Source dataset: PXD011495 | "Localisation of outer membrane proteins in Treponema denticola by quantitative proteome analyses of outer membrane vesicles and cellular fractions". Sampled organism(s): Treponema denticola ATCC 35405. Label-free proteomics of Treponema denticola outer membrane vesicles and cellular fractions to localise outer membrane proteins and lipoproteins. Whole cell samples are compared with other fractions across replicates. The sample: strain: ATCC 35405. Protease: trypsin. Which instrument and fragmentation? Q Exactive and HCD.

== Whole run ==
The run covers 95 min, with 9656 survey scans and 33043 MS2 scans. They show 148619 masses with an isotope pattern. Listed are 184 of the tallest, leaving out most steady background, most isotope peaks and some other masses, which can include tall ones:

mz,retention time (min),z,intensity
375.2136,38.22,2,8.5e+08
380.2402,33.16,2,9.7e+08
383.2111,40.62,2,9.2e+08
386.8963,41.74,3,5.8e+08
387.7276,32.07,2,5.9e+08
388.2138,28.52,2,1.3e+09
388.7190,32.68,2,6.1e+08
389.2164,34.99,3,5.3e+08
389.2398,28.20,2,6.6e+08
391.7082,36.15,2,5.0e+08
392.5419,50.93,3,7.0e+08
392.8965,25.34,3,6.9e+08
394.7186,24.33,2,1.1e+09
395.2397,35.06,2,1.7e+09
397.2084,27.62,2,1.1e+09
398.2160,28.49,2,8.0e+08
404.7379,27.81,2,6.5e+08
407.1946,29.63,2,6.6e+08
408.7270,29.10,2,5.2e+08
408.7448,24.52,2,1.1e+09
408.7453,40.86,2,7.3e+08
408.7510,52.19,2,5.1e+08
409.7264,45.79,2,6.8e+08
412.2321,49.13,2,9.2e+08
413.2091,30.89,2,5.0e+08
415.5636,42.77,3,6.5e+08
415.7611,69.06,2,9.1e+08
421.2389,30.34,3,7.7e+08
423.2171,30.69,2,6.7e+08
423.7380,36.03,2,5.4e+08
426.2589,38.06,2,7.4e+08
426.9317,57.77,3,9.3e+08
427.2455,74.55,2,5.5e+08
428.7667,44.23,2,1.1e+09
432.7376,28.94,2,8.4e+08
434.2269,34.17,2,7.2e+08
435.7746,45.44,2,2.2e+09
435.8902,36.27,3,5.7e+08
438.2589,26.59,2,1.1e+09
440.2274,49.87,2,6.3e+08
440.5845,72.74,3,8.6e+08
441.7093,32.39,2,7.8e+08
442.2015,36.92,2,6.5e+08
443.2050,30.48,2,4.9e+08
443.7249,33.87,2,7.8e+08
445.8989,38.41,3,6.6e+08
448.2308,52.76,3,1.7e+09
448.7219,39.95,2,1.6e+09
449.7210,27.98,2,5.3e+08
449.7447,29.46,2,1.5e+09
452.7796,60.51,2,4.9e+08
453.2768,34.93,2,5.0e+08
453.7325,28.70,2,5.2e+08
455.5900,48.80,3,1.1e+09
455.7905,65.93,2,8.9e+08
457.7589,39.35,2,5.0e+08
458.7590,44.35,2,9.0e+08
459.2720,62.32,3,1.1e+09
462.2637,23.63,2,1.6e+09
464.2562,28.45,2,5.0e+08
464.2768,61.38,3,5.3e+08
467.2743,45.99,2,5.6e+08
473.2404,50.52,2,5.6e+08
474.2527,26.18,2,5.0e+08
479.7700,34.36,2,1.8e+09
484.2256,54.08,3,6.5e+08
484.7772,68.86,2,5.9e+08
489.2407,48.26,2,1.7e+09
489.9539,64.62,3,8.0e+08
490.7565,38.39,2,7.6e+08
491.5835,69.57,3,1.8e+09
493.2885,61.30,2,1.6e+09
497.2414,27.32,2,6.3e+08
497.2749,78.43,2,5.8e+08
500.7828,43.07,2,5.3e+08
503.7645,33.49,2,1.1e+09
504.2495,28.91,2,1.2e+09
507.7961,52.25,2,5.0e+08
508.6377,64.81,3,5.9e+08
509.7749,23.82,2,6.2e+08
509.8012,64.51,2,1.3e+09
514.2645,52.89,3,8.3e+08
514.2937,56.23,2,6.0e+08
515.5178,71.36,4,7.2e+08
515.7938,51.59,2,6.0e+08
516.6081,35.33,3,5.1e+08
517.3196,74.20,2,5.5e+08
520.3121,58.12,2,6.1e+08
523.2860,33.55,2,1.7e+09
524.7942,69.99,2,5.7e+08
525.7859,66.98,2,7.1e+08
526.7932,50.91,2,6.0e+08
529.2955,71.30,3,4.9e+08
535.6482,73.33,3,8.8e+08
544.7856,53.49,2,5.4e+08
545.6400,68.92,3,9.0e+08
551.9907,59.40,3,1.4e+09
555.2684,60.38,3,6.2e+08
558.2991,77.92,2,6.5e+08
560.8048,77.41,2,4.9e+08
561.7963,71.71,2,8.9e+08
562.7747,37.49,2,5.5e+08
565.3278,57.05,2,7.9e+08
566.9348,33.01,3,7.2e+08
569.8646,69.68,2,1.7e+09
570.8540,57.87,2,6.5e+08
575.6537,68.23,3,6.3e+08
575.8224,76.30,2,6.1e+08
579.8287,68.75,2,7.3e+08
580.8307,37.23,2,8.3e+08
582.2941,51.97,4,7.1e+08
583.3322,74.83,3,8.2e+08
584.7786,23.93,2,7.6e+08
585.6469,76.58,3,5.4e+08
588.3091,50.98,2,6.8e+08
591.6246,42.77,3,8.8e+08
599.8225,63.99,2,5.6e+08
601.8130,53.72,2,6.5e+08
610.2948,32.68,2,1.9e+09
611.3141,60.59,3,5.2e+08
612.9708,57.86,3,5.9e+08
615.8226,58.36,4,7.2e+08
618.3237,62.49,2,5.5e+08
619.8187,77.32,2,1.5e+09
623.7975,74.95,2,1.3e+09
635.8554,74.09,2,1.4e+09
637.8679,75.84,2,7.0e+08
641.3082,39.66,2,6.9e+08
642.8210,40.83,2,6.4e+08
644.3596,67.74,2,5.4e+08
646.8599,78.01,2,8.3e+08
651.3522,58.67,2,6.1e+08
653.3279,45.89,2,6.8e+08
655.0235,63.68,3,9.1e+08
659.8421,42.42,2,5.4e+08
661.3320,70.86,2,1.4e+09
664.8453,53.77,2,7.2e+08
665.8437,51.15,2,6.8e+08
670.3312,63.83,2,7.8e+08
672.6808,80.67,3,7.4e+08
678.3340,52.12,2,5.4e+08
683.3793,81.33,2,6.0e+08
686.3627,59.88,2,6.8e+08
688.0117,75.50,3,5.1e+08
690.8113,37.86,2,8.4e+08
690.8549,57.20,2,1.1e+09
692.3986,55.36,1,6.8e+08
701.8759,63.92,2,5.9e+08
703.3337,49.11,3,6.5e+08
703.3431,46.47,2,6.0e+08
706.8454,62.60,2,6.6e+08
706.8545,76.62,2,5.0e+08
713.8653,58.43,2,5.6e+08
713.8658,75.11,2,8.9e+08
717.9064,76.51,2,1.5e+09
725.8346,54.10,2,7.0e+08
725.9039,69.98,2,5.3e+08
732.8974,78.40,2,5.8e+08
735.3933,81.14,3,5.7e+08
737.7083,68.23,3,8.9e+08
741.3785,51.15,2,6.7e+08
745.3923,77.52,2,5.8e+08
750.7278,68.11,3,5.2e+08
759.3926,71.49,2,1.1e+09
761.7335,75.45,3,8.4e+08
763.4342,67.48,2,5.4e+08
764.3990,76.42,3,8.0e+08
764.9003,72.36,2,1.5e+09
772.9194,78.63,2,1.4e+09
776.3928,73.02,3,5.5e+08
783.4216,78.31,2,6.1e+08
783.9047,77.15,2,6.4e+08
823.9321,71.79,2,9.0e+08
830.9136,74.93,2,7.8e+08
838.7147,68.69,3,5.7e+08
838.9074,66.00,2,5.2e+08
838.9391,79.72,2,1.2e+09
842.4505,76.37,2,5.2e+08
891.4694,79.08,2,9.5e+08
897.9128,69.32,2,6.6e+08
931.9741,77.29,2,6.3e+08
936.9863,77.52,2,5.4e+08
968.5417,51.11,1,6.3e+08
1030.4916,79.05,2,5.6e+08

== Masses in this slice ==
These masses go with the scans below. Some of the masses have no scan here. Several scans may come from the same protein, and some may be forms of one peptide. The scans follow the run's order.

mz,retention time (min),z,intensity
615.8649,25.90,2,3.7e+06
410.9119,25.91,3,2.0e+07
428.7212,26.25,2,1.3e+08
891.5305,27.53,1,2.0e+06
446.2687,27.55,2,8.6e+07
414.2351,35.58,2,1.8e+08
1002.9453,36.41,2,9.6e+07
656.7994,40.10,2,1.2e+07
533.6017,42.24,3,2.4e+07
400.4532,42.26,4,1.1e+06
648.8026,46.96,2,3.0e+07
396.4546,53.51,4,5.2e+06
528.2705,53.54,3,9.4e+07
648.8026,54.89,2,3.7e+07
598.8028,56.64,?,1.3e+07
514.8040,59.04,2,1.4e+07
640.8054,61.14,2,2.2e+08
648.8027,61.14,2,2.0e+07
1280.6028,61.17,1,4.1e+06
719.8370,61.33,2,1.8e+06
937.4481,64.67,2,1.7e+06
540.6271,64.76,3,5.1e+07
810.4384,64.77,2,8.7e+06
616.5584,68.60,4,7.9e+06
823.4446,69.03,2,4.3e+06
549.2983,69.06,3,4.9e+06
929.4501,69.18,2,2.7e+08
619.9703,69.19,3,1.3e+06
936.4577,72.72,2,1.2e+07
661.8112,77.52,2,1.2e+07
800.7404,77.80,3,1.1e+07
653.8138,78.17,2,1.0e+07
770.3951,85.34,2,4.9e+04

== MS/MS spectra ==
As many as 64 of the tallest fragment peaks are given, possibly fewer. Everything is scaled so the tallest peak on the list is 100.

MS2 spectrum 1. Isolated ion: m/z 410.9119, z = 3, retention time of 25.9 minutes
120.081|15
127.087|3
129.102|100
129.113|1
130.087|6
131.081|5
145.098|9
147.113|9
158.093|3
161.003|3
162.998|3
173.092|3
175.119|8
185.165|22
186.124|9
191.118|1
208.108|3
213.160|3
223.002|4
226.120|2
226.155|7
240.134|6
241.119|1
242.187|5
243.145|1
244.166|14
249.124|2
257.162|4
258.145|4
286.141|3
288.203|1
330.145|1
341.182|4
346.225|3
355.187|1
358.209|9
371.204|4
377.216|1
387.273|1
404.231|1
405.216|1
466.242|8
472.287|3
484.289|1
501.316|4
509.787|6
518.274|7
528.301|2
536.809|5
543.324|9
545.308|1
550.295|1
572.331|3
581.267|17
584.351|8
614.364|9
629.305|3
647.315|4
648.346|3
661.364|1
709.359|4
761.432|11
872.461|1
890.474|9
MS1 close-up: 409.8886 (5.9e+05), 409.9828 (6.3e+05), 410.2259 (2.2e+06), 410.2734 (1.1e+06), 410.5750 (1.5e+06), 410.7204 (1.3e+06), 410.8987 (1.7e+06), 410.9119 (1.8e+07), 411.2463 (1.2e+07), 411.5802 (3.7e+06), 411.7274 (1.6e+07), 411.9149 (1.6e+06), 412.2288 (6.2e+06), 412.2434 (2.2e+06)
Rank 1: VIKEFAGKNPK (very strong)
From: Outer membrane hemin-binding protein A (TDE_2056, Q73L10)
Fragment annotation:
- y1-H2O, 129.10
- a2, 185.17
- F immonium, 120.08
- y2, 244.17
- y7, 761.43
- y3, 358.21
- y5, 543.32
- y6, 614.36
- y1, 147.11
- y8, 890.47
- y2-H2O, 226.16
- y9++, 509.79
- y1-NH3, 130.09
- int(AGK), 257.16
- int(AGKN), 371.20
- y3-NH3, 341.18
- b2, 213.16
- y8-H2O, 872.46
- int(FAGK), 404.23
- int(KEF), 405.22

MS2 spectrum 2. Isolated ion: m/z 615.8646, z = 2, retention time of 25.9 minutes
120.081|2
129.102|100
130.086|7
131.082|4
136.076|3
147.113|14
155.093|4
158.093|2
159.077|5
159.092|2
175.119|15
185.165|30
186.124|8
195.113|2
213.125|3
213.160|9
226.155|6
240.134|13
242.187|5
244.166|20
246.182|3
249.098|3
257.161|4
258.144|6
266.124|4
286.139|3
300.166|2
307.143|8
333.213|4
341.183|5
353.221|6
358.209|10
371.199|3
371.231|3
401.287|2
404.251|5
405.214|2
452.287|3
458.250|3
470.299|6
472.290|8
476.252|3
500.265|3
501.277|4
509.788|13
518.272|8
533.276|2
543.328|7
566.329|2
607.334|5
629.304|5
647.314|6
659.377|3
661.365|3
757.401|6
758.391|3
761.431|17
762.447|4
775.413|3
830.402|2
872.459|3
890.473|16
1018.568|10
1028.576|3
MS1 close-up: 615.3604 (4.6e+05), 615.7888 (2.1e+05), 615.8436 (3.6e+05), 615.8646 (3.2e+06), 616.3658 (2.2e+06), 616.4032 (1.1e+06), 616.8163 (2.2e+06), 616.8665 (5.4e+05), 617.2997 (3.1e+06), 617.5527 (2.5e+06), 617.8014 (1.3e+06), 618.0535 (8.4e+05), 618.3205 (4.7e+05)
Same neutral mass as scan 1, in a different charge state and at about the same time. Shared peaks include scan 1's b2, y1, y2, y3, y5, y7, y8 and y9++.
Rank 1: VIKEFAGKNPK (very strong)
From: Outer membrane hemin-binding protein A (TDE_2056, Q73L10)
Fragment annotation:
- y1-H2O, 129.10
- a2, 185.17
- y2, 244.17
- y7, 761.43
- y8, 890.47
- y1, 147.11
- y9++, 509.79
- y9, 1018.57
- y3, 358.21
- b2, 213.16
- y5, 543.33
- y1-NH3, 130.09
- y2-H2O, 226.16
- int(IKE-H2O), 353.22
- b4, 470.30
- y3-NH3, 341.18
- y9-NH3++, 501.28
- int(AGK), 257.16
- b4-H2O, 452.29
- y8-H2O, 872.46
- int(IKE), 371.23
- int(KEFA), 476.25
- y10++, 566.33
- F immonium, 120.08
- int(KEF), 405.21
- int(GKN), 300.17

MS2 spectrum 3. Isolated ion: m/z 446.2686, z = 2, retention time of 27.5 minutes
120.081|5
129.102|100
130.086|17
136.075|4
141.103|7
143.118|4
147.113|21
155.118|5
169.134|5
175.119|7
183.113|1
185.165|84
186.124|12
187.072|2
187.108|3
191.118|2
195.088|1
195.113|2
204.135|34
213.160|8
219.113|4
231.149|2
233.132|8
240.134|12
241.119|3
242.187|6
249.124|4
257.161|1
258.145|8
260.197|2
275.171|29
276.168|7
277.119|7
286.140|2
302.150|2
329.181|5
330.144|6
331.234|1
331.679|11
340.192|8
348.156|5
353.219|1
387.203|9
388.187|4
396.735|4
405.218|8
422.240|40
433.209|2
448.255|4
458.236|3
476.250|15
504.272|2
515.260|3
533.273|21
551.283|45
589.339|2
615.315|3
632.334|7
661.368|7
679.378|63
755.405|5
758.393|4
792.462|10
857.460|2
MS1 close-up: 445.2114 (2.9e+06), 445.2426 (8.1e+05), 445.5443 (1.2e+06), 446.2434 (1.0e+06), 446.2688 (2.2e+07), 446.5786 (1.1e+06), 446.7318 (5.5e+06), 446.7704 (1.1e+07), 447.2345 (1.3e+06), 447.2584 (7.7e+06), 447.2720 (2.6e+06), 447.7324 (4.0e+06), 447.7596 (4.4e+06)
Against scan 1, this peptide measures about 339.19 Da lighter. Shared peaks include that scan's b2 and y1. Shifted by that mass, divided by the ion's charge: scan 1's y5 to 204.14 (y2 here), y6 to 275.17 (y3 here), y7 to 422.24 (y4 here), y8 to 551.28 (y5 here), y9++ to 340.19 (y6++ here).
Rank 1: VIKEFAGK (very strong)
From: Outer membrane hemin-binding protein A (TDE_2056, Q73L10)
Fragment annotation:
- y1-H2O, 129.10
- a2, 185.17
- y6, 679.38
- y5, 551.28
- y4, 422.24
- y2, 204.14
- y3, 275.17
- y1, 147.11
- y5-H2O, 533.27
- y1-NH3, 130.09
- int(KEFA), 476.25
- y2-H2O, 186.12
- y6-NH3++, 331.68
- y7, 792.46
- y3-NH3, 258.15
- y4-NH3, 405.22
- y6++, 340.19
- b2, 213.16
- int(EF), 277.12
- y6-H2O, 661.37
- int(EFA-H2O), 330.14
- int(IK), 242.19
- int(EFA), 348.16
- F immonium, 120.08
- int(EF-CO), 249.12
- int(FA), 219.11
- y7++, 396.74
- y2-NH3, 187.11
- int(FA-CO), 191.12
- y3-H2O, 257.16

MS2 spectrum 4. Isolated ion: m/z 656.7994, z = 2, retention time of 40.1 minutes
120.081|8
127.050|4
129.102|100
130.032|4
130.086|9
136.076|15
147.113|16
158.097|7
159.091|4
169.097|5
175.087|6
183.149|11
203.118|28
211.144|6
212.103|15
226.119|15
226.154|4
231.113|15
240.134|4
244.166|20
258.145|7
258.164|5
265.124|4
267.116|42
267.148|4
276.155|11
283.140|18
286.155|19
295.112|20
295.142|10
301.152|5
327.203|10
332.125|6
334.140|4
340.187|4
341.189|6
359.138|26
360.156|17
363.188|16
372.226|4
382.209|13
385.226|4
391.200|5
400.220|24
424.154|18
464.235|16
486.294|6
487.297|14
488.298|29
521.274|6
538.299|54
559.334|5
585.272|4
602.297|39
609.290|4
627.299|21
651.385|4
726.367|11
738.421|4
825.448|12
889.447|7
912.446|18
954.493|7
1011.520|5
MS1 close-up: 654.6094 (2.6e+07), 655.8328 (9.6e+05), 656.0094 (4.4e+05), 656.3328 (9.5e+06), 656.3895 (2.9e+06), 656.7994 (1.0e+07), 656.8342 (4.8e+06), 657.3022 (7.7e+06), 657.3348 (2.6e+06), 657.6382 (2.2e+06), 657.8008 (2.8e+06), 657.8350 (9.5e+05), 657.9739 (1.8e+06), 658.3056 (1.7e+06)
Rank 1: M[Oxidation]FESSIPNM[Oxidation]PK (very strong)
From: Outer membrane hemin-binding protein A (TDE_2056, Q73L10)
Fragment annotation:
- y1-H2O, 129.10
- y5-CH4SO, 538.30
- a2, 267.12
- y5, 602.30
- int(PNM[Oxidation]), 359.14
- b2, 295.11
- y2, 244.17
- b3, 424.15
- b3-CH4SO, 360.16
- y1, 147.11
- b2-CH4SO, 231.11
- y8-CH4SO, 825.45
- y3-CH4SO, 327.20
- y1-NH3, 130.09
- F immonium, 120.08
- y9-CH4SO, 954.49
- y8, 889.45
- y3, 391.20
- y6-CH4SO, 651.39
- y2-H2O, 226.15
- y5-NH3, 585.27
Probable second peptide in the scan: GDKVWVYTSEK [z=2] - y2 276.16, b3 301.15, y3 363.19, b4 400.22, y4 464.24, y5 627.30, y6 726.37, y7 912.45, y8 1011.52

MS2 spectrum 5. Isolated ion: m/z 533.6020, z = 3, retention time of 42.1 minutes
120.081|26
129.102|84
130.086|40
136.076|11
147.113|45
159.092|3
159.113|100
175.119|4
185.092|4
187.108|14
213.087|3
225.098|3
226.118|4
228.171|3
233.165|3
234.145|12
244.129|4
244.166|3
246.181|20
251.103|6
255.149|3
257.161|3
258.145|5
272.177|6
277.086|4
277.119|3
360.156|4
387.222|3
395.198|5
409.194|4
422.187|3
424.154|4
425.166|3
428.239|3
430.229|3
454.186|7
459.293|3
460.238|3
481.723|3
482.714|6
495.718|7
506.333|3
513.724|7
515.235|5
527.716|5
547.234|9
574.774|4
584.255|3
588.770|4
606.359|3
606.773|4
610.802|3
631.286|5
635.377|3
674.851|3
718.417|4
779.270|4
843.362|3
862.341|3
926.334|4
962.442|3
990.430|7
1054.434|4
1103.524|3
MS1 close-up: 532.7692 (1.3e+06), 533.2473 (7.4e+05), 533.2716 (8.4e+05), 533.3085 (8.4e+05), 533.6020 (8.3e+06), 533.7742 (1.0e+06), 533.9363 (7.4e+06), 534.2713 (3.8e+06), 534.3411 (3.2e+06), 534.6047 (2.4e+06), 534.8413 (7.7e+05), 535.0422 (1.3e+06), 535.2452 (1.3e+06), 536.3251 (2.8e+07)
Rank 1: SVKDYSHM[Oxidation]EFIVK (very strong)
From: Outer membrane hemin-binding protein A (TDE_2056, Q73L10)
Fragment annotation:
- a2, 159.11
- y1-H2O, 129.10
- y1, 147.11
- y1-NH3, 130.09
- F immonium, 120.08
- y2, 246.18
- b2, 187.11
- Y immonium, 136.08
- b9++, 547.23
- int(YS), 251.10
- b8++, 482.71
- b7++, 409.19
- y6-CH4SO, 718.42
- int(M[Oxidation]EF), 424.15
- int(KD), 244.13
- int(M[Oxidation]E), 277.09
- y2-H2O, 228.17
- y5, 635.38
- y7++, 460.24
- y7-CH4SO++, 428.24
- b4, 430.23
- int(SH), 225.10
- y4, 506.33
- int(EF), 277.12

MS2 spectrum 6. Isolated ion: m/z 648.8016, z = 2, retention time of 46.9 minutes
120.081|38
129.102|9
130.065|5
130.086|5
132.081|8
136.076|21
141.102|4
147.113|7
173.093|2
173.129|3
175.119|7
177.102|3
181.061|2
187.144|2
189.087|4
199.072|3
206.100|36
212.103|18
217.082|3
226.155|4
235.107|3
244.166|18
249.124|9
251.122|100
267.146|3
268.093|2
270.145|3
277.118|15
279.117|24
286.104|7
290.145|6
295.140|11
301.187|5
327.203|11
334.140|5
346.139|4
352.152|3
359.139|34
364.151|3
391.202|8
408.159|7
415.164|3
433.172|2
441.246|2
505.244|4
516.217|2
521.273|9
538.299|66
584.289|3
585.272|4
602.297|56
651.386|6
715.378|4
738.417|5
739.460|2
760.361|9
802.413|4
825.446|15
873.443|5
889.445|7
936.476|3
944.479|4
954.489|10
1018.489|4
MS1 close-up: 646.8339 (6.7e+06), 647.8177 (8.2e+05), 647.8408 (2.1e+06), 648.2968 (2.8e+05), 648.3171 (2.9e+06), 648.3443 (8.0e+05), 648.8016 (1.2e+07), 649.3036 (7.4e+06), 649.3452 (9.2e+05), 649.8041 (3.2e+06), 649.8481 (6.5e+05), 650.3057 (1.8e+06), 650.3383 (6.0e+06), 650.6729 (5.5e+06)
Compared with scan 4, the neutral mass is about 16.00 Da lighter. Recurring here: that scan's y1, y2, y3, y5 and y8. Moved by the same mass: scan 4's b2 to 279.12, b3 to 408.16.
Rank 1: MFESSIPNM[Oxidation]PK (very strong)
From: Outer membrane hemin-binding protein A (TDE_2056, Q73L10)
Fragment annotation:
- a2, 251.12
- y5-CH4SO, 538.30
- y5, 602.30
- F immonium, 120.08
- int(PNM[Oxidation]), 359.14
- b2, 279.12
- y2, 244.17
- int(PN), 212.10
- int(FE), 277.12
- y8-CH4SO, 825.45
- y3-CH4SO, 327.20
- y9-CH4SO, 954.49
- y1-H2O, 129.10
- int(FE-CO), 249.12
- y3, 391.20
- y8, 889.45
- y1, 147.11
- b3, 408.16
- y6-CH4SO, 651.39
- y1-NH3, 130.09
- y7-CH4SO, 738.42
- y2-H2O, 226.16
- y4, 505.24
- y6, 715.38
- y9, 1018.49
- y7, 802.41
- int(ES-CO), 189.09
- y5-NH3, 585.27
- int(FES-H2O), 346.14
- int(ES-H2O), 199.07
- int(FES), 364.15
- int(ES), 217.08
- y4-CH4SO, 441.25

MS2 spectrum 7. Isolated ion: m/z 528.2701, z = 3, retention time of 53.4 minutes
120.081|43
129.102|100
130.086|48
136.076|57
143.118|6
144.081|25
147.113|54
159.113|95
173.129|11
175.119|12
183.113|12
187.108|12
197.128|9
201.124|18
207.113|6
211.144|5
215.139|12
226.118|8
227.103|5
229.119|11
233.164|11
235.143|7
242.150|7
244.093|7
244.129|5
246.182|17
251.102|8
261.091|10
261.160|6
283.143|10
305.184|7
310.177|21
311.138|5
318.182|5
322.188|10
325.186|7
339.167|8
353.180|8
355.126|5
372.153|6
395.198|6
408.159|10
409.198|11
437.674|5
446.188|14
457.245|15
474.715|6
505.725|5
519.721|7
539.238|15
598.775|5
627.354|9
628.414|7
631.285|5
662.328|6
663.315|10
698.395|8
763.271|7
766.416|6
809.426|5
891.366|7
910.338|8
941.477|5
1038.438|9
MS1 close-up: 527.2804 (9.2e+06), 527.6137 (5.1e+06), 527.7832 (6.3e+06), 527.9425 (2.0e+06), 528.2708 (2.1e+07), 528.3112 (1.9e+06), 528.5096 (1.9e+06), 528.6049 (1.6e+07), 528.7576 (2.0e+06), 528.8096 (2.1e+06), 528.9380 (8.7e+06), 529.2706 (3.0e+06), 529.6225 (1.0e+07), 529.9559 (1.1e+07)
Relative to scan 5, the neutral mass is about 16.00 Da lighter. Shared peaks include that scan's b2, b7++, y1 and y2. Moved by the same mass, divided by the ion's charge: scan 5's b8++ to 474.72, b9++ to 539.24.
Rank 1: SVKDYSHMEFIVK (very strong)
From: Outer membrane hemin-binding protein A (TDE_2056, Q73L10)
Fragment annotation:
- y1-H2O, 129.10
- a2, 159.11
- Y immonium, 136.08
- y1, 147.11
- y1-NH3, 130.09
- F immonium, 120.08
- y2, 246.18
- b9++, 539.24
- b2, 187.11
- int(FI-CO), 233.16
- b7++, 409.20
- int(MEF), 408.16
- int(ME), 261.09
- int(YS), 251.10
- y6, 766.42
- int(FI), 261.16
- b8++, 474.72
- int(KD), 244.13

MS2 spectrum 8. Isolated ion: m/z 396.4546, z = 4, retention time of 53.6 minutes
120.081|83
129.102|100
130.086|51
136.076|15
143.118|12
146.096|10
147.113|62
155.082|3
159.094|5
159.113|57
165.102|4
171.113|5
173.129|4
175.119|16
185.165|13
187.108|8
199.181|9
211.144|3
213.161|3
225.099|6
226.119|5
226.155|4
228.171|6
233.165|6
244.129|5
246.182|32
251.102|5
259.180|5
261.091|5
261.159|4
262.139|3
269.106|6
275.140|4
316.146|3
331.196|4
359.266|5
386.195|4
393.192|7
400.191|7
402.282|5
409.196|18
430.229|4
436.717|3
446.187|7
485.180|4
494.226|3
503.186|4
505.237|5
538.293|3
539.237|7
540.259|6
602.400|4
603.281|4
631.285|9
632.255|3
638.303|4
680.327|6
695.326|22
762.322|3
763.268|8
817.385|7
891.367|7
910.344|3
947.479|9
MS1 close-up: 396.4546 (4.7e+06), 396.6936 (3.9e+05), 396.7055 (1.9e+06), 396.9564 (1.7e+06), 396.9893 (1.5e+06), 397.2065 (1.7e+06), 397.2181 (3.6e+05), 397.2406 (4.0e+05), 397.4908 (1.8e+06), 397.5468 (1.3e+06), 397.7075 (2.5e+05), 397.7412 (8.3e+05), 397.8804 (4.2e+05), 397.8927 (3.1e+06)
Same neutral mass as scan 7, at another charge and at about the same time. The peaks in common include that scan's b2, b7++, b9++, y1 and y2.
Rank 1: SVKDYSHMEFIVK (very strong)
From: Outer membrane hemin-binding protein A (TDE_2056, Q73L10)
Fragment annotation:
- y1-H2O, 129.10
- F immonium, 120.08
- y1, 147.11
- a2, 159.11
- y1-NH3, 130.09
- y2, 246.18
- b7++, 409.20
- Y immonium, 136.08
- int(IV-CO), 185.17
- b2, 187.11
- b7, 817.39
- b7-H2O++, 400.19
- b9++, 539.24
- y2-H2O, 228.17
- b6, 680.33
- int(FI-CO), 233.17
- int(SH), 225.10
- int(HM), 269.11
- y3, 359.27
- int(ME), 261.09
- int(KD), 244.13
- int(YS), 251.10
- int(SHME), 485.18
- int(DYSH), 503.19
- int(FI), 261.16
- b4, 430.23
- int(KDYS), 494.23
- int(IV), 213.16

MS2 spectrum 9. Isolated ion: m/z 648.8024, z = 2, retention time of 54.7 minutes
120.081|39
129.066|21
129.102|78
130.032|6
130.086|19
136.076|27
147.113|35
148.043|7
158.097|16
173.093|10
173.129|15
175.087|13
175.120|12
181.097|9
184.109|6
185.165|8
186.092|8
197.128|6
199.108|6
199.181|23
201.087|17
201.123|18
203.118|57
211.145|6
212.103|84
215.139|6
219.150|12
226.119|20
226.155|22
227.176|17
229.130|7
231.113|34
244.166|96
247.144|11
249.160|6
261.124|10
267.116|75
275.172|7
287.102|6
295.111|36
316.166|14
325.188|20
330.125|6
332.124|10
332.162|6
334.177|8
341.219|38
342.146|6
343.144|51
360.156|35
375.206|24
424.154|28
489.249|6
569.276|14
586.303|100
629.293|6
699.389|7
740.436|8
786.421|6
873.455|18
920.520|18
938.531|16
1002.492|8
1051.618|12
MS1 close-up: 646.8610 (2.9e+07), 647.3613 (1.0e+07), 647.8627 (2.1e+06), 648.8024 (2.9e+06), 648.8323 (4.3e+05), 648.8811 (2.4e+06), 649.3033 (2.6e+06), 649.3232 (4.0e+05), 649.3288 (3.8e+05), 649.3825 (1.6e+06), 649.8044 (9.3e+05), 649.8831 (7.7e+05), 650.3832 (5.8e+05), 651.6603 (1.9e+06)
Against scan 4, the neutral mass is about 15.99 Da lighter. Shared peaks include scan 4's b2, b3, y1 and y2. Shifted by that mass: scan 4's y3 to 375.21, y5 to 586.30, y8 to 873.46.
Rank 1: M[Oxidation]FESSIPNMPK (very strong)
From: Outer membrane hemin-binding protein A (TDE_2056, Q73L10)
Fragment annotation:
- y5, 586.30
- y2, 244.17
- y1-H2O, 129.10
- a2, 267.12
- int(PNM), 343.14
- F immonium, 120.08
- b2, 295.11
- b3-CH4SO, 360.16
- y1, 147.11
- b2-CH4SO, 231.11
- b3, 424.15
- y3, 375.21
- y2-H2O, 226.16
- int(IPN), 325.19
- y1-NH3, 130.09
- y8, 873.46
- y5-NH3, 569.28
- y9, 1002.49
- y6, 699.39
- y4, 489.25
- y7, 786.42

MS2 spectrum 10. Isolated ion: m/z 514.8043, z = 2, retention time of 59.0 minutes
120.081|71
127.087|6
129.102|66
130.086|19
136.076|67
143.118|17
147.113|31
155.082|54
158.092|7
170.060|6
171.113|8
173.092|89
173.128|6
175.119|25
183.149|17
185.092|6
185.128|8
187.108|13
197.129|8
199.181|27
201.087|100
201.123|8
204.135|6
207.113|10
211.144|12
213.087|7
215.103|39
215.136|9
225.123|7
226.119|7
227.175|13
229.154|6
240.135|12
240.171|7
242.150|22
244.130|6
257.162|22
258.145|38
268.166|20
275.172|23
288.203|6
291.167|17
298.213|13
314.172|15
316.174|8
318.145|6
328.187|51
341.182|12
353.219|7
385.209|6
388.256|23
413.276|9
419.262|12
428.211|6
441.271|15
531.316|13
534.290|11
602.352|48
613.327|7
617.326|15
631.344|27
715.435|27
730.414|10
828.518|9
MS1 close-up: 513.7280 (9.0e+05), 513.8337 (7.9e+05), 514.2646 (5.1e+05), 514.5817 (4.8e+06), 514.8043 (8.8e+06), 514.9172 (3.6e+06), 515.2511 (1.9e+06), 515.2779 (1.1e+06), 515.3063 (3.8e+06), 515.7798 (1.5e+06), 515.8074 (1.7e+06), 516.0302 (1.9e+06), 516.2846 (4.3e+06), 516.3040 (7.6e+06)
Rank 1: AEIIAE[Methyl]LQK (strong)
From: Outer membrane hemin-binding protein A (TDE_2056, Q73L10)
Fragment annotation:
- b2, 201.09
- a2, 173.09
- y1-H2O, 129.10
- int(IAE[Methyl]), 328.19
- y5, 602.35
- y2-NH3, 258.15
- y1, 147.11
- y6, 715.44
- y3, 388.26
- y2, 275.17
- y2-H2O, 257.16
- y1-NH3, 130.09
- int(IIAE[Methyl]), 441.27
- b3, 314.17
- y4, 531.32
- int(IIA), 298.21
- y7, 828.52
- int(E[Methyl]LQ), 385.21

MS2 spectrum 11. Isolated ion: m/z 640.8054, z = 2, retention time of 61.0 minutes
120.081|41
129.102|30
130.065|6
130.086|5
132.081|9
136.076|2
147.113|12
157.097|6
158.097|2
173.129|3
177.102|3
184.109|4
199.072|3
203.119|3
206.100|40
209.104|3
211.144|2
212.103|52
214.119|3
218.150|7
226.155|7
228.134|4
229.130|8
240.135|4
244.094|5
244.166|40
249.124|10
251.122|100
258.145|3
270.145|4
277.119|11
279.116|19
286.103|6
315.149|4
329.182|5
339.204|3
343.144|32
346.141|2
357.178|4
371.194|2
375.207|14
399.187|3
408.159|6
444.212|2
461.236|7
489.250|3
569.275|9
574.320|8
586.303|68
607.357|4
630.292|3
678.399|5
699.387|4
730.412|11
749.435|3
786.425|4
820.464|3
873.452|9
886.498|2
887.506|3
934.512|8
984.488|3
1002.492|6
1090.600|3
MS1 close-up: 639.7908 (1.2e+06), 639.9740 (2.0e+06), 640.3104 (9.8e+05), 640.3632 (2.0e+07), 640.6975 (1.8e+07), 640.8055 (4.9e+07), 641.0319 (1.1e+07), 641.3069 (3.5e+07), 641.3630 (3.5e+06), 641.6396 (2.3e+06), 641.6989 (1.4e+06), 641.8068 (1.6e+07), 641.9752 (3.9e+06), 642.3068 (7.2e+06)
Against scan 6, this peptide measures about 15.99 Da lighter. Recurring here: that scan's b2, b3, y1 and y2. Shifted by that mass: scan 6's y3 to 375.21, y4 to 489.25, y5 to 586.30, y6 to 699.39, y7 to 786.43.
Rank 1: MFESSIPNMPK (very strong)
From: Outer membrane hemin-binding protein A (TDE_2056, Q73L10)
Fragment annotation:
- a2, 251.12
- y5, 586.30
- int(PN), 212.10
- F immonium, 120.08
- y2, 244.17
- int(PNM), 343.14
- y1-H2O, 129.10
- b2, 279.12
- y3, 375.21
- y1, 147.11
- int(FE), 277.12
- int(FE-CO), 249.12
- y5-NH3, 569.28
- y8, 873.45
- y2-H2O, 226.16
- y9, 1002.49
- b3, 408.16
- y1-NH3, 130.09
- y7, 786.43
- int(PN-CO), 184.11
- y6, 699.39
- y9-H2O, 984.49
- y4, 489.25
- int(IP), 211.14
Probable second peptide in the scan: GVTVIHAAAGGVGVGVINEAK [z=3] - b2 157.10, y2 218.15, b3 258.15, y4 461.24, y5 574.32, b6 607.36, b7 678.40, y7 730.41, b8 749.44, b9 820.46, y9 886.50, b11 934.51, b13 1090.60

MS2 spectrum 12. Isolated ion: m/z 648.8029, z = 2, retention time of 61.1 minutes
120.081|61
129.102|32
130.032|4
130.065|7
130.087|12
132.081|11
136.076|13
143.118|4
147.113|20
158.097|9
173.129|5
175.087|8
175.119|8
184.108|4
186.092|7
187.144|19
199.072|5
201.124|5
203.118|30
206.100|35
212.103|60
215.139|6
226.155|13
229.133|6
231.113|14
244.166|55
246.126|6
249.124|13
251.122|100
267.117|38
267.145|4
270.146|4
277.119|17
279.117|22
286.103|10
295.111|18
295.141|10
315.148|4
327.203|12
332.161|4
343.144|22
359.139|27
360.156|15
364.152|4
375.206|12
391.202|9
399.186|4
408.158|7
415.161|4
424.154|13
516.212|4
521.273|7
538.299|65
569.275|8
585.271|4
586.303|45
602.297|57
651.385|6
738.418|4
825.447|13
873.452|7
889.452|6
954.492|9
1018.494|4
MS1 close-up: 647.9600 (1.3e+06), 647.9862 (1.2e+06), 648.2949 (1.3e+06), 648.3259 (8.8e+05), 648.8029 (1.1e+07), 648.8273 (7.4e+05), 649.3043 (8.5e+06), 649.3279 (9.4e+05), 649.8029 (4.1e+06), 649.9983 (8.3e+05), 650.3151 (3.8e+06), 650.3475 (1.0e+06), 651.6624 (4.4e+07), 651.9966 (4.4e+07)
The same precursor as scan 6, but 14 min later. Recurring here: scan 6's b2, b3, y1, y2, y3, y5, y8 and y9.
Rank 1: MFESSIPNM[Oxidation]PK (weak); or M[Oxidation]FESSIPNMPK (weak)
The peaks do not settle the modification site.
From: Outer membrane hemin-binding protein A (TDE_2056, Q73L10)
Fragment annotation, taking the likeliest candidate:
- a2, 251.12
- y5-CH4SO, 538.30
- F immonium, 120.08
- y5, 602.30
- y2, 244.17
- y1-H2O, 129.10
- int(PNM[Oxidation]), 359.14
- b2, 279.12
- y1, 147.11
- y8-CH4SO, 825.45
- y2-H2O, 226.16
- y3-CH4SO, 327.20
- y1-NH3, 130.09
- y9-CH4SO, 954.49
- y3, 391.20
- b3, 408.16
- y8, 889.45
- y6-CH4SO, 651.39
- y5-NH3, 585.27
- int(FES), 364.15
- y7-CH4SO, 738.42
- y9, 1018.49

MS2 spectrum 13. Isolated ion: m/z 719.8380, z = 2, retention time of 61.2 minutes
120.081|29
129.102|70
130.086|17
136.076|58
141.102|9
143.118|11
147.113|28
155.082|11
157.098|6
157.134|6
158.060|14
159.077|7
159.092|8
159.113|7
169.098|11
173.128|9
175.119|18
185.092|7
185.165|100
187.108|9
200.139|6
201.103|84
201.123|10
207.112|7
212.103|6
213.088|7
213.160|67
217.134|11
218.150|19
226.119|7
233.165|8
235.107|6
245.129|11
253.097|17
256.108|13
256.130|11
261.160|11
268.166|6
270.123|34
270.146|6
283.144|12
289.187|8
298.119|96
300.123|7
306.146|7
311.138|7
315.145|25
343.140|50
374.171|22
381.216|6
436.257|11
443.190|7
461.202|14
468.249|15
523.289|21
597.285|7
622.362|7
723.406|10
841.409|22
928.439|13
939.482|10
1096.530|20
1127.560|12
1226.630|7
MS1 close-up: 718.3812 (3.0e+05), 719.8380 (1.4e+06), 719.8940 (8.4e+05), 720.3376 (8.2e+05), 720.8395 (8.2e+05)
Rank 1: [Acetyl]-WNPASPFESYAK (strong)
From: Outer membrane hemin-binding protein A (TDE_2056, Q73L10)
Fragment annotation:
- a1, 201.10
- y1-H2O, 129.10
- Y immonium, 136.08
- b2, 343.14
- F immonium, 120.08
- y1, 147.11
- a2, 315.15
- int(PFE), 374.17
- y7, 841.41
- y10, 1096.53
- y2, 218.15
- y1-NH3, 130.09
- y4, 468.25
- int(SPFE), 461.20
- y8, 928.44
- int(PAS), 256.13
- y2-NH3, 201.12
- W immonium, 159.09
- y5, 597.29
- y2-H2O, 200.14
- y3, 381.22

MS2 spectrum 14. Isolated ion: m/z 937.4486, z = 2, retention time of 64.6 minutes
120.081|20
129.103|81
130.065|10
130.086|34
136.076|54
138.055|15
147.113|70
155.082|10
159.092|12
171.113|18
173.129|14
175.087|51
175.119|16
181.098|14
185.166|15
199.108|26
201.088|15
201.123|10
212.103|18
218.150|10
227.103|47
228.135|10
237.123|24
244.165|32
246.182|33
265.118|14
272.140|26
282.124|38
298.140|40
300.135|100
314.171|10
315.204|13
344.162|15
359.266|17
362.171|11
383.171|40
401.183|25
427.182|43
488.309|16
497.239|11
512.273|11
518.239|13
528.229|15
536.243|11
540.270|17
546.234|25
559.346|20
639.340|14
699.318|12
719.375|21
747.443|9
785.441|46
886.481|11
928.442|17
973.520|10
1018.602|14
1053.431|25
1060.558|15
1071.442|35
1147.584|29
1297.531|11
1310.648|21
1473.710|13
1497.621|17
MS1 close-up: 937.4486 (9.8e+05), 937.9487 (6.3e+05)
Rank 1: W[Oxidation]PTYYSSSTPEAELVK (moderate)
From: Outer membrane hemin-binding protein A (TDE_2056, Q73L10), if the peptide is right
Fragment annotation:
- b2, 300.14
- y1-H2O, 129.10
- y1, 147.11
- Y immonium, 136.08
- a1, 175.09
- int(PE), 227.10
- y7, 785.44
- int(PEAE), 427.18
- b3-H2O, 383.17
- int(PEA), 298.14
- b2-H2O, 282.12
- b9-H2O, 1071.44
- y1-NH3, 130.09
- y2, 246.18
- y11, 1147.58
- a2, 272.14
- int(PT), 199.11
- b4-H2O, 546.23
- b3, 401.18
- int(TY-CO), 237.12
- y12, 1310.65
- y5, 559.35
- int(PT-CO), 171.11
- int(PEAEL), 540.27
- precursor-H2O++, 928.44
- b13-H2O, 1497.62
- y3, 359.27
- y4, 488.31
- int(EA), 201.09
- int(PTY-H2O), 344.16
- y10, 1060.56
- int(TY), 265.12
- int(PT-H2O), 181.10
- int(PEAELV), 639.34
- y13, 1473.71
- W immonium, 159.09
- y8, 886.48
- int(PTY), 362.17
- b11-H2O, 1297.53
- y9, 973.52
- int(AEL), 314.17

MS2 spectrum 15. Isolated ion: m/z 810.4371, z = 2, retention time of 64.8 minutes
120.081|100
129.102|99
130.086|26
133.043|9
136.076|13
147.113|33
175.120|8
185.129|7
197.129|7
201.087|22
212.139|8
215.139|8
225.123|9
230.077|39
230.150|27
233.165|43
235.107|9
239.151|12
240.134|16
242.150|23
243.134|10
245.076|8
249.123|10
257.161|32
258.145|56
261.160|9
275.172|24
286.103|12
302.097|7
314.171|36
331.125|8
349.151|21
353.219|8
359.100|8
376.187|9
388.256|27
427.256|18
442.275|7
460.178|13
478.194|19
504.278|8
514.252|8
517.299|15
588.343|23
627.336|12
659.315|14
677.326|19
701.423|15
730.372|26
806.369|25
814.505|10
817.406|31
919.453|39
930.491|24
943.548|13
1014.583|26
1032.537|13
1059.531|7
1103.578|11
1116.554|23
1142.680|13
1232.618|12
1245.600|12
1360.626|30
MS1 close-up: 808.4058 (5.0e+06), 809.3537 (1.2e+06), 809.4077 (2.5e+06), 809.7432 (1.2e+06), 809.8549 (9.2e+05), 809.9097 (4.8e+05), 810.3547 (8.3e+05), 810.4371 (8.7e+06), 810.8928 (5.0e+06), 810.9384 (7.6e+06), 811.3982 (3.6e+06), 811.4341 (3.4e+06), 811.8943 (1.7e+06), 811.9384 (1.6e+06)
Compared with scan 10, this peptide measures about 591.27 Da heavier. Shared peaks include scan 10's y1, y2 and y3.
Rank 1: GGDFTKAEIIAELQK (very strong)
From: Outer membrane hemin-binding protein A (TDE_2056, Q73L10)
Fragment annotation:
- F immonium, 120.08
- y1-H2O, 129.10
- y2-NH3, 258.15
- b3, 230.08
- b9, 919.45
- int(AEI), 314.17
- y1, 147.11
- y2-H2O, 257.16
- y3, 388.26
- int(TK), 230.15
- y9, 1014.58
- y1-NH3, 130.09
- b8, 806.37
- y2, 275.17
- int(LQ), 242.15
- int(AE), 201.09
- b7, 677.33
- b5, 478.19
- int(AEII), 427.26
- y6, 701.42
- y4, 517.30
- b7-H2O, 659.32
- b10, 1032.54
- y8, 943.55
- y10, 1142.68
- b5-H2O, 460.18
- b12, 1232.62
- b11, 1103.58
- int(FT), 249.12
- y7, 814.51
- int(EI), 243.13
- int(EI-H2O), 225.12
- int(EI-CO), 215.14
- int(TK-H2O), 212.14
- int(IA), 185.13
Probable second peptide in the scan: FIDEGELSPEEISR [z=2] - y1 175.12, b2 261.16, b3 376.19, y4 504.28, y6 730.37, y7 817.41, y8 930.49, y9 1059.53, y10 1116.55, y11 1245.60, y12 1360.63

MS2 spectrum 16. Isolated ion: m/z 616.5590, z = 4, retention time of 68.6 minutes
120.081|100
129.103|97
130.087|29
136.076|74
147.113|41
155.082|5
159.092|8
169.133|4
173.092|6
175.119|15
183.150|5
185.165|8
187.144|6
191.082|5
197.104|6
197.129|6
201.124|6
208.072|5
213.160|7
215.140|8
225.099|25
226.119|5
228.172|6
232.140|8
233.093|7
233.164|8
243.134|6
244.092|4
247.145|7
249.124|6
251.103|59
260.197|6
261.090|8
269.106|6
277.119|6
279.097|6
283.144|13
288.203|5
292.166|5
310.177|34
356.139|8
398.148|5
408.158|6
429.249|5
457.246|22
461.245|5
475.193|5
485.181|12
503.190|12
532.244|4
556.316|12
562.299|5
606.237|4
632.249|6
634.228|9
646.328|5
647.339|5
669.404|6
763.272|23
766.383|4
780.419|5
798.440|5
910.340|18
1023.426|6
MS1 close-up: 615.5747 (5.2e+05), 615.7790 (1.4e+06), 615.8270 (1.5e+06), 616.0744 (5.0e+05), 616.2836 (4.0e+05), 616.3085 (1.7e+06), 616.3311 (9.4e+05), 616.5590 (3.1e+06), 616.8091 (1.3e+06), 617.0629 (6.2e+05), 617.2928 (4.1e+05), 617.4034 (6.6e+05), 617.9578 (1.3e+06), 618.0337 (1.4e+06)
Rank 1: DYSHMEFIVKDGKNELVFYK isolated at M+1 (very strong)
From: Outer membrane hemin-binding protein A (TDE_2056, Q73L10)
Fragment annotation:
- F immonium, 120.08
- y1-H2O, 129.10
- Y immonium, 136.08
- a2, 251.10
- y1, 147.11
- y2, 310.18
- y1-NH3, 130.09
- int(SH), 225.10
- b6, 763.27
- y3, 457.25
- b7, 910.34
- y4, 556.32
- b4-H2O, 485.18
- b4, 503.19
- b5, 634.23
- int(EL-CO), 215.14
- int(IV-CO), 185.17
- b2-H2O, 261.09
- int(SHM), 356.14
- int(VF), 247.15
- int(IV), 213.16
- int(HM), 269.11
- int(MEF), 408.16
- int(EF-CO), 249.12
- int(EL), 243.13
- int(SH-CO), 197.10
- int(VK), 228.17
- b8, 1023.43
- int(EF), 277.12
- y5, 669.40
- b2, 279.10
- y2-H2O, 292.17
- int(HME), 398.15
- a4, 475.19
- int(KDGK), 429.25
- y6, 798.44
- int(NE), 244.09
- a5, 606.24

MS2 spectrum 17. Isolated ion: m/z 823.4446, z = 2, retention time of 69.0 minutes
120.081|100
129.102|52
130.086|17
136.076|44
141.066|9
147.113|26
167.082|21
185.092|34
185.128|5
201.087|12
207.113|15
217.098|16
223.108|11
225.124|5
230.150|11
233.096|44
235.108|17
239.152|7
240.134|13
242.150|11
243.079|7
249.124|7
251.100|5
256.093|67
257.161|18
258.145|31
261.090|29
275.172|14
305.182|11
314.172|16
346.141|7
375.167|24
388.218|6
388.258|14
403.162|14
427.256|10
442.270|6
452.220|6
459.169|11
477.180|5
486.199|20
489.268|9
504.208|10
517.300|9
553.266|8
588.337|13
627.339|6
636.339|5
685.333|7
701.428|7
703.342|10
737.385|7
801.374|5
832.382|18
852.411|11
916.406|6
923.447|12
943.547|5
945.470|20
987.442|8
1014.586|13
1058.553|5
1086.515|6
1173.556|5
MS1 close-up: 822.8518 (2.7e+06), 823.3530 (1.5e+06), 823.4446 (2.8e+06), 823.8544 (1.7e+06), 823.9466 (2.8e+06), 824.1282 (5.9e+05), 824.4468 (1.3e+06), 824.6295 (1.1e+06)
Compared with scan 15, the neutral mass is about 26.02 Da heavier. The peaks in common include scan 15's y1, y2, y3, y4, y8 and y9. Moved by the same mass: scan 15's b3 to 256.09, b5 to 504.21, b7 to 703.34, b8 to 832.38, b9 to 945.47.
Rank 1: [Delta:H(2)C(2)]-GGDFTKAEIIAELQK (strong)
From: Outer membrane hemin-binding protein A (TDE_2056, Q73L10)
Fragment annotation:
- F immonium, 120.08
- b3, 256.09
- y1-H2O, 129.10
- y2-NH3, 258.15
- y1, 147.11
- a4, 375.17
- b9, 945.47
- b5-H2O, 486.20
- y2-H2O, 257.16
- b8, 832.38
- y1-NH3, 130.09
- int(AEI), 314.17
- b4, 403.16
- y2, 275.17
- y3, 388.26
- y9, 1014.59
- y5, 588.34
- int(AE), 201.09
- int(LQ), 242.15
- int(TK), 230.15
- b7, 703.34
- b5, 504.21
- int(AEII), 427.26
- y4, 517.30
- b2, 141.07
- b7-H2O, 685.33
- int(FT), 249.12
- int(KAEI), 442.27
- int(IA), 185.13
- y8, 943.55
- b10, 1058.55

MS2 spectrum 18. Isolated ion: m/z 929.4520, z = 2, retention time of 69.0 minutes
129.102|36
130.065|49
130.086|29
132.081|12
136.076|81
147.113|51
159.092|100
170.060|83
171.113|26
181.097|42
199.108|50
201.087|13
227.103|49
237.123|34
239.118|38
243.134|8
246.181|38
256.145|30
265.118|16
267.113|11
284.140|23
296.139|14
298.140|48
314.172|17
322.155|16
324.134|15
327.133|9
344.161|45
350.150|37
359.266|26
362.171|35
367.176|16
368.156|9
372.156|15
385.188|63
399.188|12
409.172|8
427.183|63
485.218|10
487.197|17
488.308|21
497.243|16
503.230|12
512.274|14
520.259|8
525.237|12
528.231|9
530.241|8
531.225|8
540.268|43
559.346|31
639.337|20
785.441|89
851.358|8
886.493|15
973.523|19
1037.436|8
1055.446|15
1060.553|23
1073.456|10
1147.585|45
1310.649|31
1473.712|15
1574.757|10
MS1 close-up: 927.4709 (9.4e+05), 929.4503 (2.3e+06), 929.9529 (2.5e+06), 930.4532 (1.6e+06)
Rank 1: WPTYYSSSTPEAELVK (very strong)
From: Outer membrane hemin-binding protein A (TDE_2056, Q73L10)
Fragment annotation:
- W immonium, 159.09
- y7, 785.44
- Y immonium, 136.08
- int(PEAE), 427.18
- b3, 385.19
- y1, 147.11
- int(PT), 199.11
- int(PE), 227.10
- int(PEA), 298.14
- int(PTY-H2O), 344.16
- y11, 1147.59
- int(PEAEL), 540.27
- int(PT-H2O), 181.10
- y2, 246.18
- y1-H2O, 129.10
- int(PTY), 362.17
- int(TY-CO), 237.12
- y5, 559.35
- y12, 1310.65
- a2, 256.15
- y1-NH3, 130.09
- y3, 359.27
- int(PT-CO), 171.11
- y10, 1060.55
- b2, 284.14
- y4, 488.31
- int(PEAELV), 639.34
- y9, 973.52
- int(AEL), 314.17
- int(TY), 265.12
- b3-H2O, 367.18
- y8, 886.49
- y13, 1473.71
- b9-H2O, 1055.45
- int(EA), 201.09
- int(TPEA), 399.19
- int(PTYY), 525.24
- y14, 1574.76
- b9, 1073.46
- int(YY), 327.13
- b4-H2O, 530.24
- int(EL), 243.13

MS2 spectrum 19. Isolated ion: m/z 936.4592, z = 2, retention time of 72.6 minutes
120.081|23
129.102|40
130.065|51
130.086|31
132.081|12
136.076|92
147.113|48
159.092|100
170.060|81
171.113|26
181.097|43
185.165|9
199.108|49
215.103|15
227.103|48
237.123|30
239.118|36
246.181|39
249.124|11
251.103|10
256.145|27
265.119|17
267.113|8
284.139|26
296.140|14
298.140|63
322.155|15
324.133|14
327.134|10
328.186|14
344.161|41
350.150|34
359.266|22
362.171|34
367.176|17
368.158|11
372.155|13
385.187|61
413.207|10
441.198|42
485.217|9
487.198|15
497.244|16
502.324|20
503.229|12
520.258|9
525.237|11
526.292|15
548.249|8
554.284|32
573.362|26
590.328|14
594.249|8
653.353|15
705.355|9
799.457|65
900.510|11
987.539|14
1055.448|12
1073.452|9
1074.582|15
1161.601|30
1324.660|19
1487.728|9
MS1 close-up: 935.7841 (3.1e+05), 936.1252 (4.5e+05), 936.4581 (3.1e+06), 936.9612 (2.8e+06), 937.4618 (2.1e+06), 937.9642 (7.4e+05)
Relative to scan 18, the neutral mass is about 14.01 Da heavier. Shared peaks include scan 18's b2, b3, b9, y1, y2 and y3. Shifted by that mass: that scan's y4 to 502.32, y5 to 573.36, y7 to 799.46, y8 to 900.51, y9 to 987.54.
Rank 1: WPTYYSSSTPEAE[Methyl]LVK (strong)
From: Outer membrane hemin-binding protein A (TDE_2056, Q73L10)
Fragment annotation:
- W immonium, 159.09
- Y immonium, 136.08
- y7, 799.46
- int(PEA), 298.14
- b3, 385.19
- int(PT), 199.11
- int(PE), 227.10
- y1, 147.11
- int(PT-H2O), 181.10
- int(PEAE[Methyl]), 441.20
- int(PTY-H2O), 344.16
- y1-H2O, 129.10
- y2, 246.18
- int(PTY), 362.17
- int(PEAE[Methyl]L), 554.28
- y1-NH3, 130.09
- y11, 1161.60
- int(TY-CO), 237.12
- a2, 256.15
- y5, 573.36
- int(PT-CO), 171.11
- b2, 284.14
- y3, 359.27
- y4, 502.32
- y12, 1324.66
- b3-H2O, 367.18
- int(TY), 265.12
- int(PEAE[Methyl]LV), 653.35
- int(AE[Methyl]), 215.10
- int(AE[Methyl]L), 328.19
- y9, 987.54
- b9-H2O, 1055.45
- int(PTYY), 525.24
- y8, 900.51
- int(YS), 251.10
- int(YY), 327.13
- y13, 1487.73
- b9, 1073.45
- a4, 520.26
- b4, 548.25

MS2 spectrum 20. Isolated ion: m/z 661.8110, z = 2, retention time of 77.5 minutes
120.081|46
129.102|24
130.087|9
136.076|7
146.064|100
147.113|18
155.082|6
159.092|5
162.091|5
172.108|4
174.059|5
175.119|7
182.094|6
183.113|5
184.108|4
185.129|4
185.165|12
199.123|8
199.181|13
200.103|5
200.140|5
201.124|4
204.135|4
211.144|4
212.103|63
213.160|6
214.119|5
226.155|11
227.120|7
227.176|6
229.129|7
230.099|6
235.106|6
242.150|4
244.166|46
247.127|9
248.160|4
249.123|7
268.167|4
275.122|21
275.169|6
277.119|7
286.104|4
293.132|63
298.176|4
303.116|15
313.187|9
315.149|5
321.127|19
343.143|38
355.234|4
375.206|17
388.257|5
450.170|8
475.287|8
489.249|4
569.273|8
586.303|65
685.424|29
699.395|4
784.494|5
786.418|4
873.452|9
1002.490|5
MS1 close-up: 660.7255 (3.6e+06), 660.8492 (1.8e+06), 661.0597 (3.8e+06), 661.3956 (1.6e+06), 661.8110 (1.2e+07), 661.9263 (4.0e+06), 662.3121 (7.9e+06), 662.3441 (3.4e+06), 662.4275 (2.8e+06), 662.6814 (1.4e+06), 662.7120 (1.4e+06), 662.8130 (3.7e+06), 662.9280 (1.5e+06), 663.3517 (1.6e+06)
Against scan 9, this peptide measures about 26.02 Da heavier. Recurring here: scan 9's y1, y2, y3, y4, y5, y7, y8 and y9. Shifted by that mass: scan 9's b2 to 321.13, b3 to 450.17.
Rank 1: [Delta:H(2)C(2)]-M[Oxidation]FESSIPNMPK (strong)
From: Outer membrane hemin-binding protein A (TDE_2056, Q73L10)
Fragment annotation:
- a1, 146.06
- y5, 586.30
- int(PN), 212.10
- a2, 293.13
- F immonium, 120.08
- y2, 244.17
- int(PNM), 343.14
- y1-H2O, 129.10
- b2, 321.13
- y1, 147.11
- y3, 375.21
- b2-H2O, 303.12
- y2-H2O, 226.16
- y8, 873.45
- y1-NH3, 130.09
- y5-NH3, 569.27
- b3, 450.17
- int(FE), 277.12
- int(FE-CO), 249.12
- y9, 1002.49
- b1, 174.06
- int(SI-H2O), 183.11
- y4, 489.25
- int(SIP), 298.18
- int(SI), 201.12
- int(PN-CO), 184.11
- int(IP), 211.14
- y7, 786.42

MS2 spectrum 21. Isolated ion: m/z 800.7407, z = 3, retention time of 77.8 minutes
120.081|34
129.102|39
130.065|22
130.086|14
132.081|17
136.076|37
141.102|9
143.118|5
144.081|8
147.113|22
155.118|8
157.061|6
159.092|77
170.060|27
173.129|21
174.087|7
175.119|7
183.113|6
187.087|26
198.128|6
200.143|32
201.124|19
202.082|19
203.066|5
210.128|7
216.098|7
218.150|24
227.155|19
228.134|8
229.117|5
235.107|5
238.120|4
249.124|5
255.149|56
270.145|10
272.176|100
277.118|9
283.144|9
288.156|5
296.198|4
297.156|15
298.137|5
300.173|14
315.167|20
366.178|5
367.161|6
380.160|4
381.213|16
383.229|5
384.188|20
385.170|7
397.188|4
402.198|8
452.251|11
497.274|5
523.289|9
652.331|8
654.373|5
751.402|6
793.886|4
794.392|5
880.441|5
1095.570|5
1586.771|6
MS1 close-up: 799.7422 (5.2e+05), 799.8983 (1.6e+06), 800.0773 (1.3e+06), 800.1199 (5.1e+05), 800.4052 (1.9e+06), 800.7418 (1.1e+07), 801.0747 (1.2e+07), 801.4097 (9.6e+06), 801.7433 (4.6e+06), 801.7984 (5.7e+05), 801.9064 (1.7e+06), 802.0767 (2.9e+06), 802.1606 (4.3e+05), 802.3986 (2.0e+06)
Rank 1: WINSLSIFENTSKEVEAAYAK (very strong)
From: Outer membrane hemin-binding protein A (TDE_2056, Q73L10)
Fragment annotation:
- a2, 272.18
- W immonium, 159.09
- y1-H2O, 129.10
- Y immonium, 136.08
- F immonium, 120.08
- y2, 218.15
- y1, 147.11
- int(INS), 315.17
- y2-NH3, 201.12
- int(NS), 202.08
- y3, 381.21
- int(INS-H2O), 297.16
- y1-NH3, 130.09
- b2, 300.17
- y4, 452.25
- int(SLS-H2O), 270.15
- int(FE), 277.12
- y5, 523.29
- int(NSLS), 402.20
- int(IN), 228.13
- y6, 652.33
- int(NS-CO), 174.09
- int(NT), 216.10
- y7, 751.40
- y14, 1586.77
- y10, 1095.57
- int(EV), 229.12
- y8, 880.44
- int(AY), 235.11
- int(SLS), 288.16
- y14++ isotope, 794.39
- int(FE-CO), 249.12
- b3-NH3, 397.19
- y14++, 793.89

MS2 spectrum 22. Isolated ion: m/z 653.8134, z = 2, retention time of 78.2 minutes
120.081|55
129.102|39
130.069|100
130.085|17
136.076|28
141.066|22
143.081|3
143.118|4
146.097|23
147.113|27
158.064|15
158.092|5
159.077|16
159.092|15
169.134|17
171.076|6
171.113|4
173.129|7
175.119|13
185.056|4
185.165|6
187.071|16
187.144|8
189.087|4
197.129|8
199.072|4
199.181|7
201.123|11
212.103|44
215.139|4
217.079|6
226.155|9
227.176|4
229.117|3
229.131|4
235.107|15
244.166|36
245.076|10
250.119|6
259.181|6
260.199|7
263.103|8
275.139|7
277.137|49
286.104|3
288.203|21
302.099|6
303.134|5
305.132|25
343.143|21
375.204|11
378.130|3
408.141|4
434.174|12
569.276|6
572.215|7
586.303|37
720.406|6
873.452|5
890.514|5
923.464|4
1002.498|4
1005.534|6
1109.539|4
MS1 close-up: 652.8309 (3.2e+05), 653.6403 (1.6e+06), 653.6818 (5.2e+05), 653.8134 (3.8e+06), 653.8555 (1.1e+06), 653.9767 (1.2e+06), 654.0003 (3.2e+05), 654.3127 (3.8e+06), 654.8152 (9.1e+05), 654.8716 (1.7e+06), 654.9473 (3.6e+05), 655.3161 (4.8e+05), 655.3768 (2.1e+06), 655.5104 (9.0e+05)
Relative to scan 20, this peptide measures about 16.00 Da lighter. Shared peaks include that scan's y1, y2, y3, y5, y8 and y9. Shifted by that mass: scan 20's b1 to 158.06, b2 to 305.13, b3 to 434.17.
Rank 1: [Delta:H(2)C(2)]-MFESSIPNMPK (strong)
From: Outer membrane hemin-binding protein A (TDE_2056, Q73L10)
Fragment annotation:
- a1, 130.07
- F immonium, 120.08
- a2, 277.14
- int(PN), 212.10
- y1-H2O, 129.10
- y5, 586.30
- y2, 244.17
- y1, 147.11
- b2, 305.13
- int(PNM), 343.14
- y1-NH3, 130.09
- b1, 158.06
- b3, 434.17
- int(SI), 201.12
- y3, 375.20
- y2-H2O, 226.16
- int(SI-CO), 173.13
- y5-NH3, 569.28
- y8, 873.45
- y9, 1002.50

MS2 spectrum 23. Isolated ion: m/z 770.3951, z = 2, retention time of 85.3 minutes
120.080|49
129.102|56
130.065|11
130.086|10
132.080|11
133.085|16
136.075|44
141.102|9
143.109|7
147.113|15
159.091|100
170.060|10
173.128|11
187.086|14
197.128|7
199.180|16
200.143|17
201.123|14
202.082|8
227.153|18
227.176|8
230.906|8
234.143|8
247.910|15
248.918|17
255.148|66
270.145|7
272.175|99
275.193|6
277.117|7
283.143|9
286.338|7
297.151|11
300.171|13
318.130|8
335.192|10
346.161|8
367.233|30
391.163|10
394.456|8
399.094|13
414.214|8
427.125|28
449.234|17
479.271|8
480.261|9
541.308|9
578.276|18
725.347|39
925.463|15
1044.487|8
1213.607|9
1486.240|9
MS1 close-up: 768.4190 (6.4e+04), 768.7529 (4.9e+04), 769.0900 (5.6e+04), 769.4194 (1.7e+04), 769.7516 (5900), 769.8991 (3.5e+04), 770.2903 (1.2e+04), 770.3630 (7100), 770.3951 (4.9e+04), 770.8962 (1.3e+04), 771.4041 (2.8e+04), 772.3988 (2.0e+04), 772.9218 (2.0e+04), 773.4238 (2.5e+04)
Rank 1: WINSLSIFENTSK isolated at M+1 (very strong)
From: Outer membrane hemin-binding protein A (TDE_2056, Q73L10)
Fragment annotation:
- W immonium, 159.09
- a2, 272.18
- y1-H2O, 129.10
- F immonium, 120.08
- y6, 725.35
- y5, 578.28
- y4, 449.23
- y8, 925.46
- y1, 147.11
- int(SL), 201.12
- b2, 300.17
- int(SL-CO), 173.13
- y1-NH3, 130.09
- int(FEN), 391.16
- y3, 335.19
- y2, 234.14
- b3, 414.21
- int(NS), 202.08
- int(FE), 277.12

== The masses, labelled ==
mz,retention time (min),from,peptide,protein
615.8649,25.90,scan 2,VIKEFAGKNPK,Outer membrane hemin-binding protein A (Q73L10)
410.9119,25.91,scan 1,VIKEFAGKNPK,Outer membrane hemin-binding protein A (Q73L10)
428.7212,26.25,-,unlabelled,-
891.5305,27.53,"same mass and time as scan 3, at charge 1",VIKEFAGK,Outer membrane hemin-binding protein A (Q73L10)
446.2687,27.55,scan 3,VIKEFAGK,Outer membrane hemin-binding protein A (Q73L10)
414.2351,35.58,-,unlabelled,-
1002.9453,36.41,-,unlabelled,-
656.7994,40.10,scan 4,M[Oxidation]FESSIPNM[Oxidation]PK,Outer membrane hemin-binding protein A (Q73L10)
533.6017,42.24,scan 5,SVKDYSHM[Oxidation]EFIVK,Outer membrane hemin-binding protein A (Q73L10)
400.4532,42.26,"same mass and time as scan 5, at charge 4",SVKDYSHM[Oxidation]EFIVK,Outer membrane hemin-binding protein A (Q73L10)
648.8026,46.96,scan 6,MFESSIPNM[Oxidation]PK,Outer membrane hemin-binding protein A (Q73L10)
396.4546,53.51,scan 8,SVKDYSHMEFIVK,Outer membrane hemin-binding protein A (Q73L10)
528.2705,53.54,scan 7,SVKDYSHMEFIVK,Outer membrane hemin-binding protein A (Q73L10)
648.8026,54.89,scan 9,M[Oxidation]FESSIPNMPK,Outer membrane hemin-binding protein A (Q73L10)
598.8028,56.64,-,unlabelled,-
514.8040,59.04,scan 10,AEIIAE[Methyl]LQK,Outer membrane hemin-binding protein A (Q73L10)
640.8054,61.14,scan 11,MFESSIPNMPK,Outer membrane hemin-binding protein A (Q73L10)
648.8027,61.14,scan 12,MFESSIPNM[Oxidation]PK (site uncertain),Outer membrane hemin-binding protein A (Q73L10)
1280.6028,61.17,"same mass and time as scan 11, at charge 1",MFESSIPNMPK,Outer membrane hemin-binding protein A (Q73L10)
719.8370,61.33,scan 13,[Acetyl]-WNPASPFESYAK,Outer membrane hemin-binding protein A (Q73L10)
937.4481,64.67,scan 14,W[Oxidation]PTYYSSSTPEAELVK (uncertain),"Outer membrane hemin-binding protein A (Q73L10), if the peptide is right"
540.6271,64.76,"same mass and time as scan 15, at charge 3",GGDFTKAEIIAELQK,Outer membrane hemin-binding protein A (Q73L10)
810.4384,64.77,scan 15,GGDFTKAEIIAELQK,Outer membrane hemin-binding protein A (Q73L10)
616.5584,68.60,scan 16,DYSHMEFIVKDGKNELVFYK isolated at M+1,Outer membrane hemin-binding protein A (Q73L10)
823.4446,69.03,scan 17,[Delta:H(2)C(2)]-GGDFTKAEIIAELQK,Outer membrane hemin-binding protein A (Q73L10)
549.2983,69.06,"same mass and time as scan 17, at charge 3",[Delta:H(2)C(2)]-GGDFTKAEIIAELQK,Outer membrane hemin-binding protein A (Q73L10)
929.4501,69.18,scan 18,WPTYYSSSTPEAELVK,Outer membrane hemin-binding protein A (Q73L10)
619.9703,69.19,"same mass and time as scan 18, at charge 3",WPTYYSSSTPEAELVK,Outer membrane hemin-binding protein A (Q73L10)
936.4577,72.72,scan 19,WPTYYSSSTPEAE[Methyl]LVK,Outer membrane hemin-binding protein A (Q73L10)
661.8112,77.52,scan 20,[Delta:H(2)C(2)]-M[Oxidation]FESSIPNMPK,Outer membrane hemin-binding protein A (Q73L10)
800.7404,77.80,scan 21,WINSLSIFENTSKEVEAAYAK,Outer membrane hemin-binding protein A (Q73L10)
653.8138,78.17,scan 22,[Delta:H(2)C(2)]-MFESSIPNMPK,Outer membrane hemin-binding protein A (Q73L10)
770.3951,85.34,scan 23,WINSLSIFENTSK isolated at M+1,Outer membrane hemin-binding protein A (Q73L10)

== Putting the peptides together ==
- Scans 1, 2, 3, 4, 5, 6, 7, 8, 9, 10, 11, 12, 13, 15, 16, 17, 18, 19, 20, 21, 22 and 23: 11 peptides of Outer membrane hemin-binding protein A (TDE_2056, Q73L10). These scans cover residues 188-226, 230-276 and 280-302 of its 403 residues. Scan 14 may belong here too.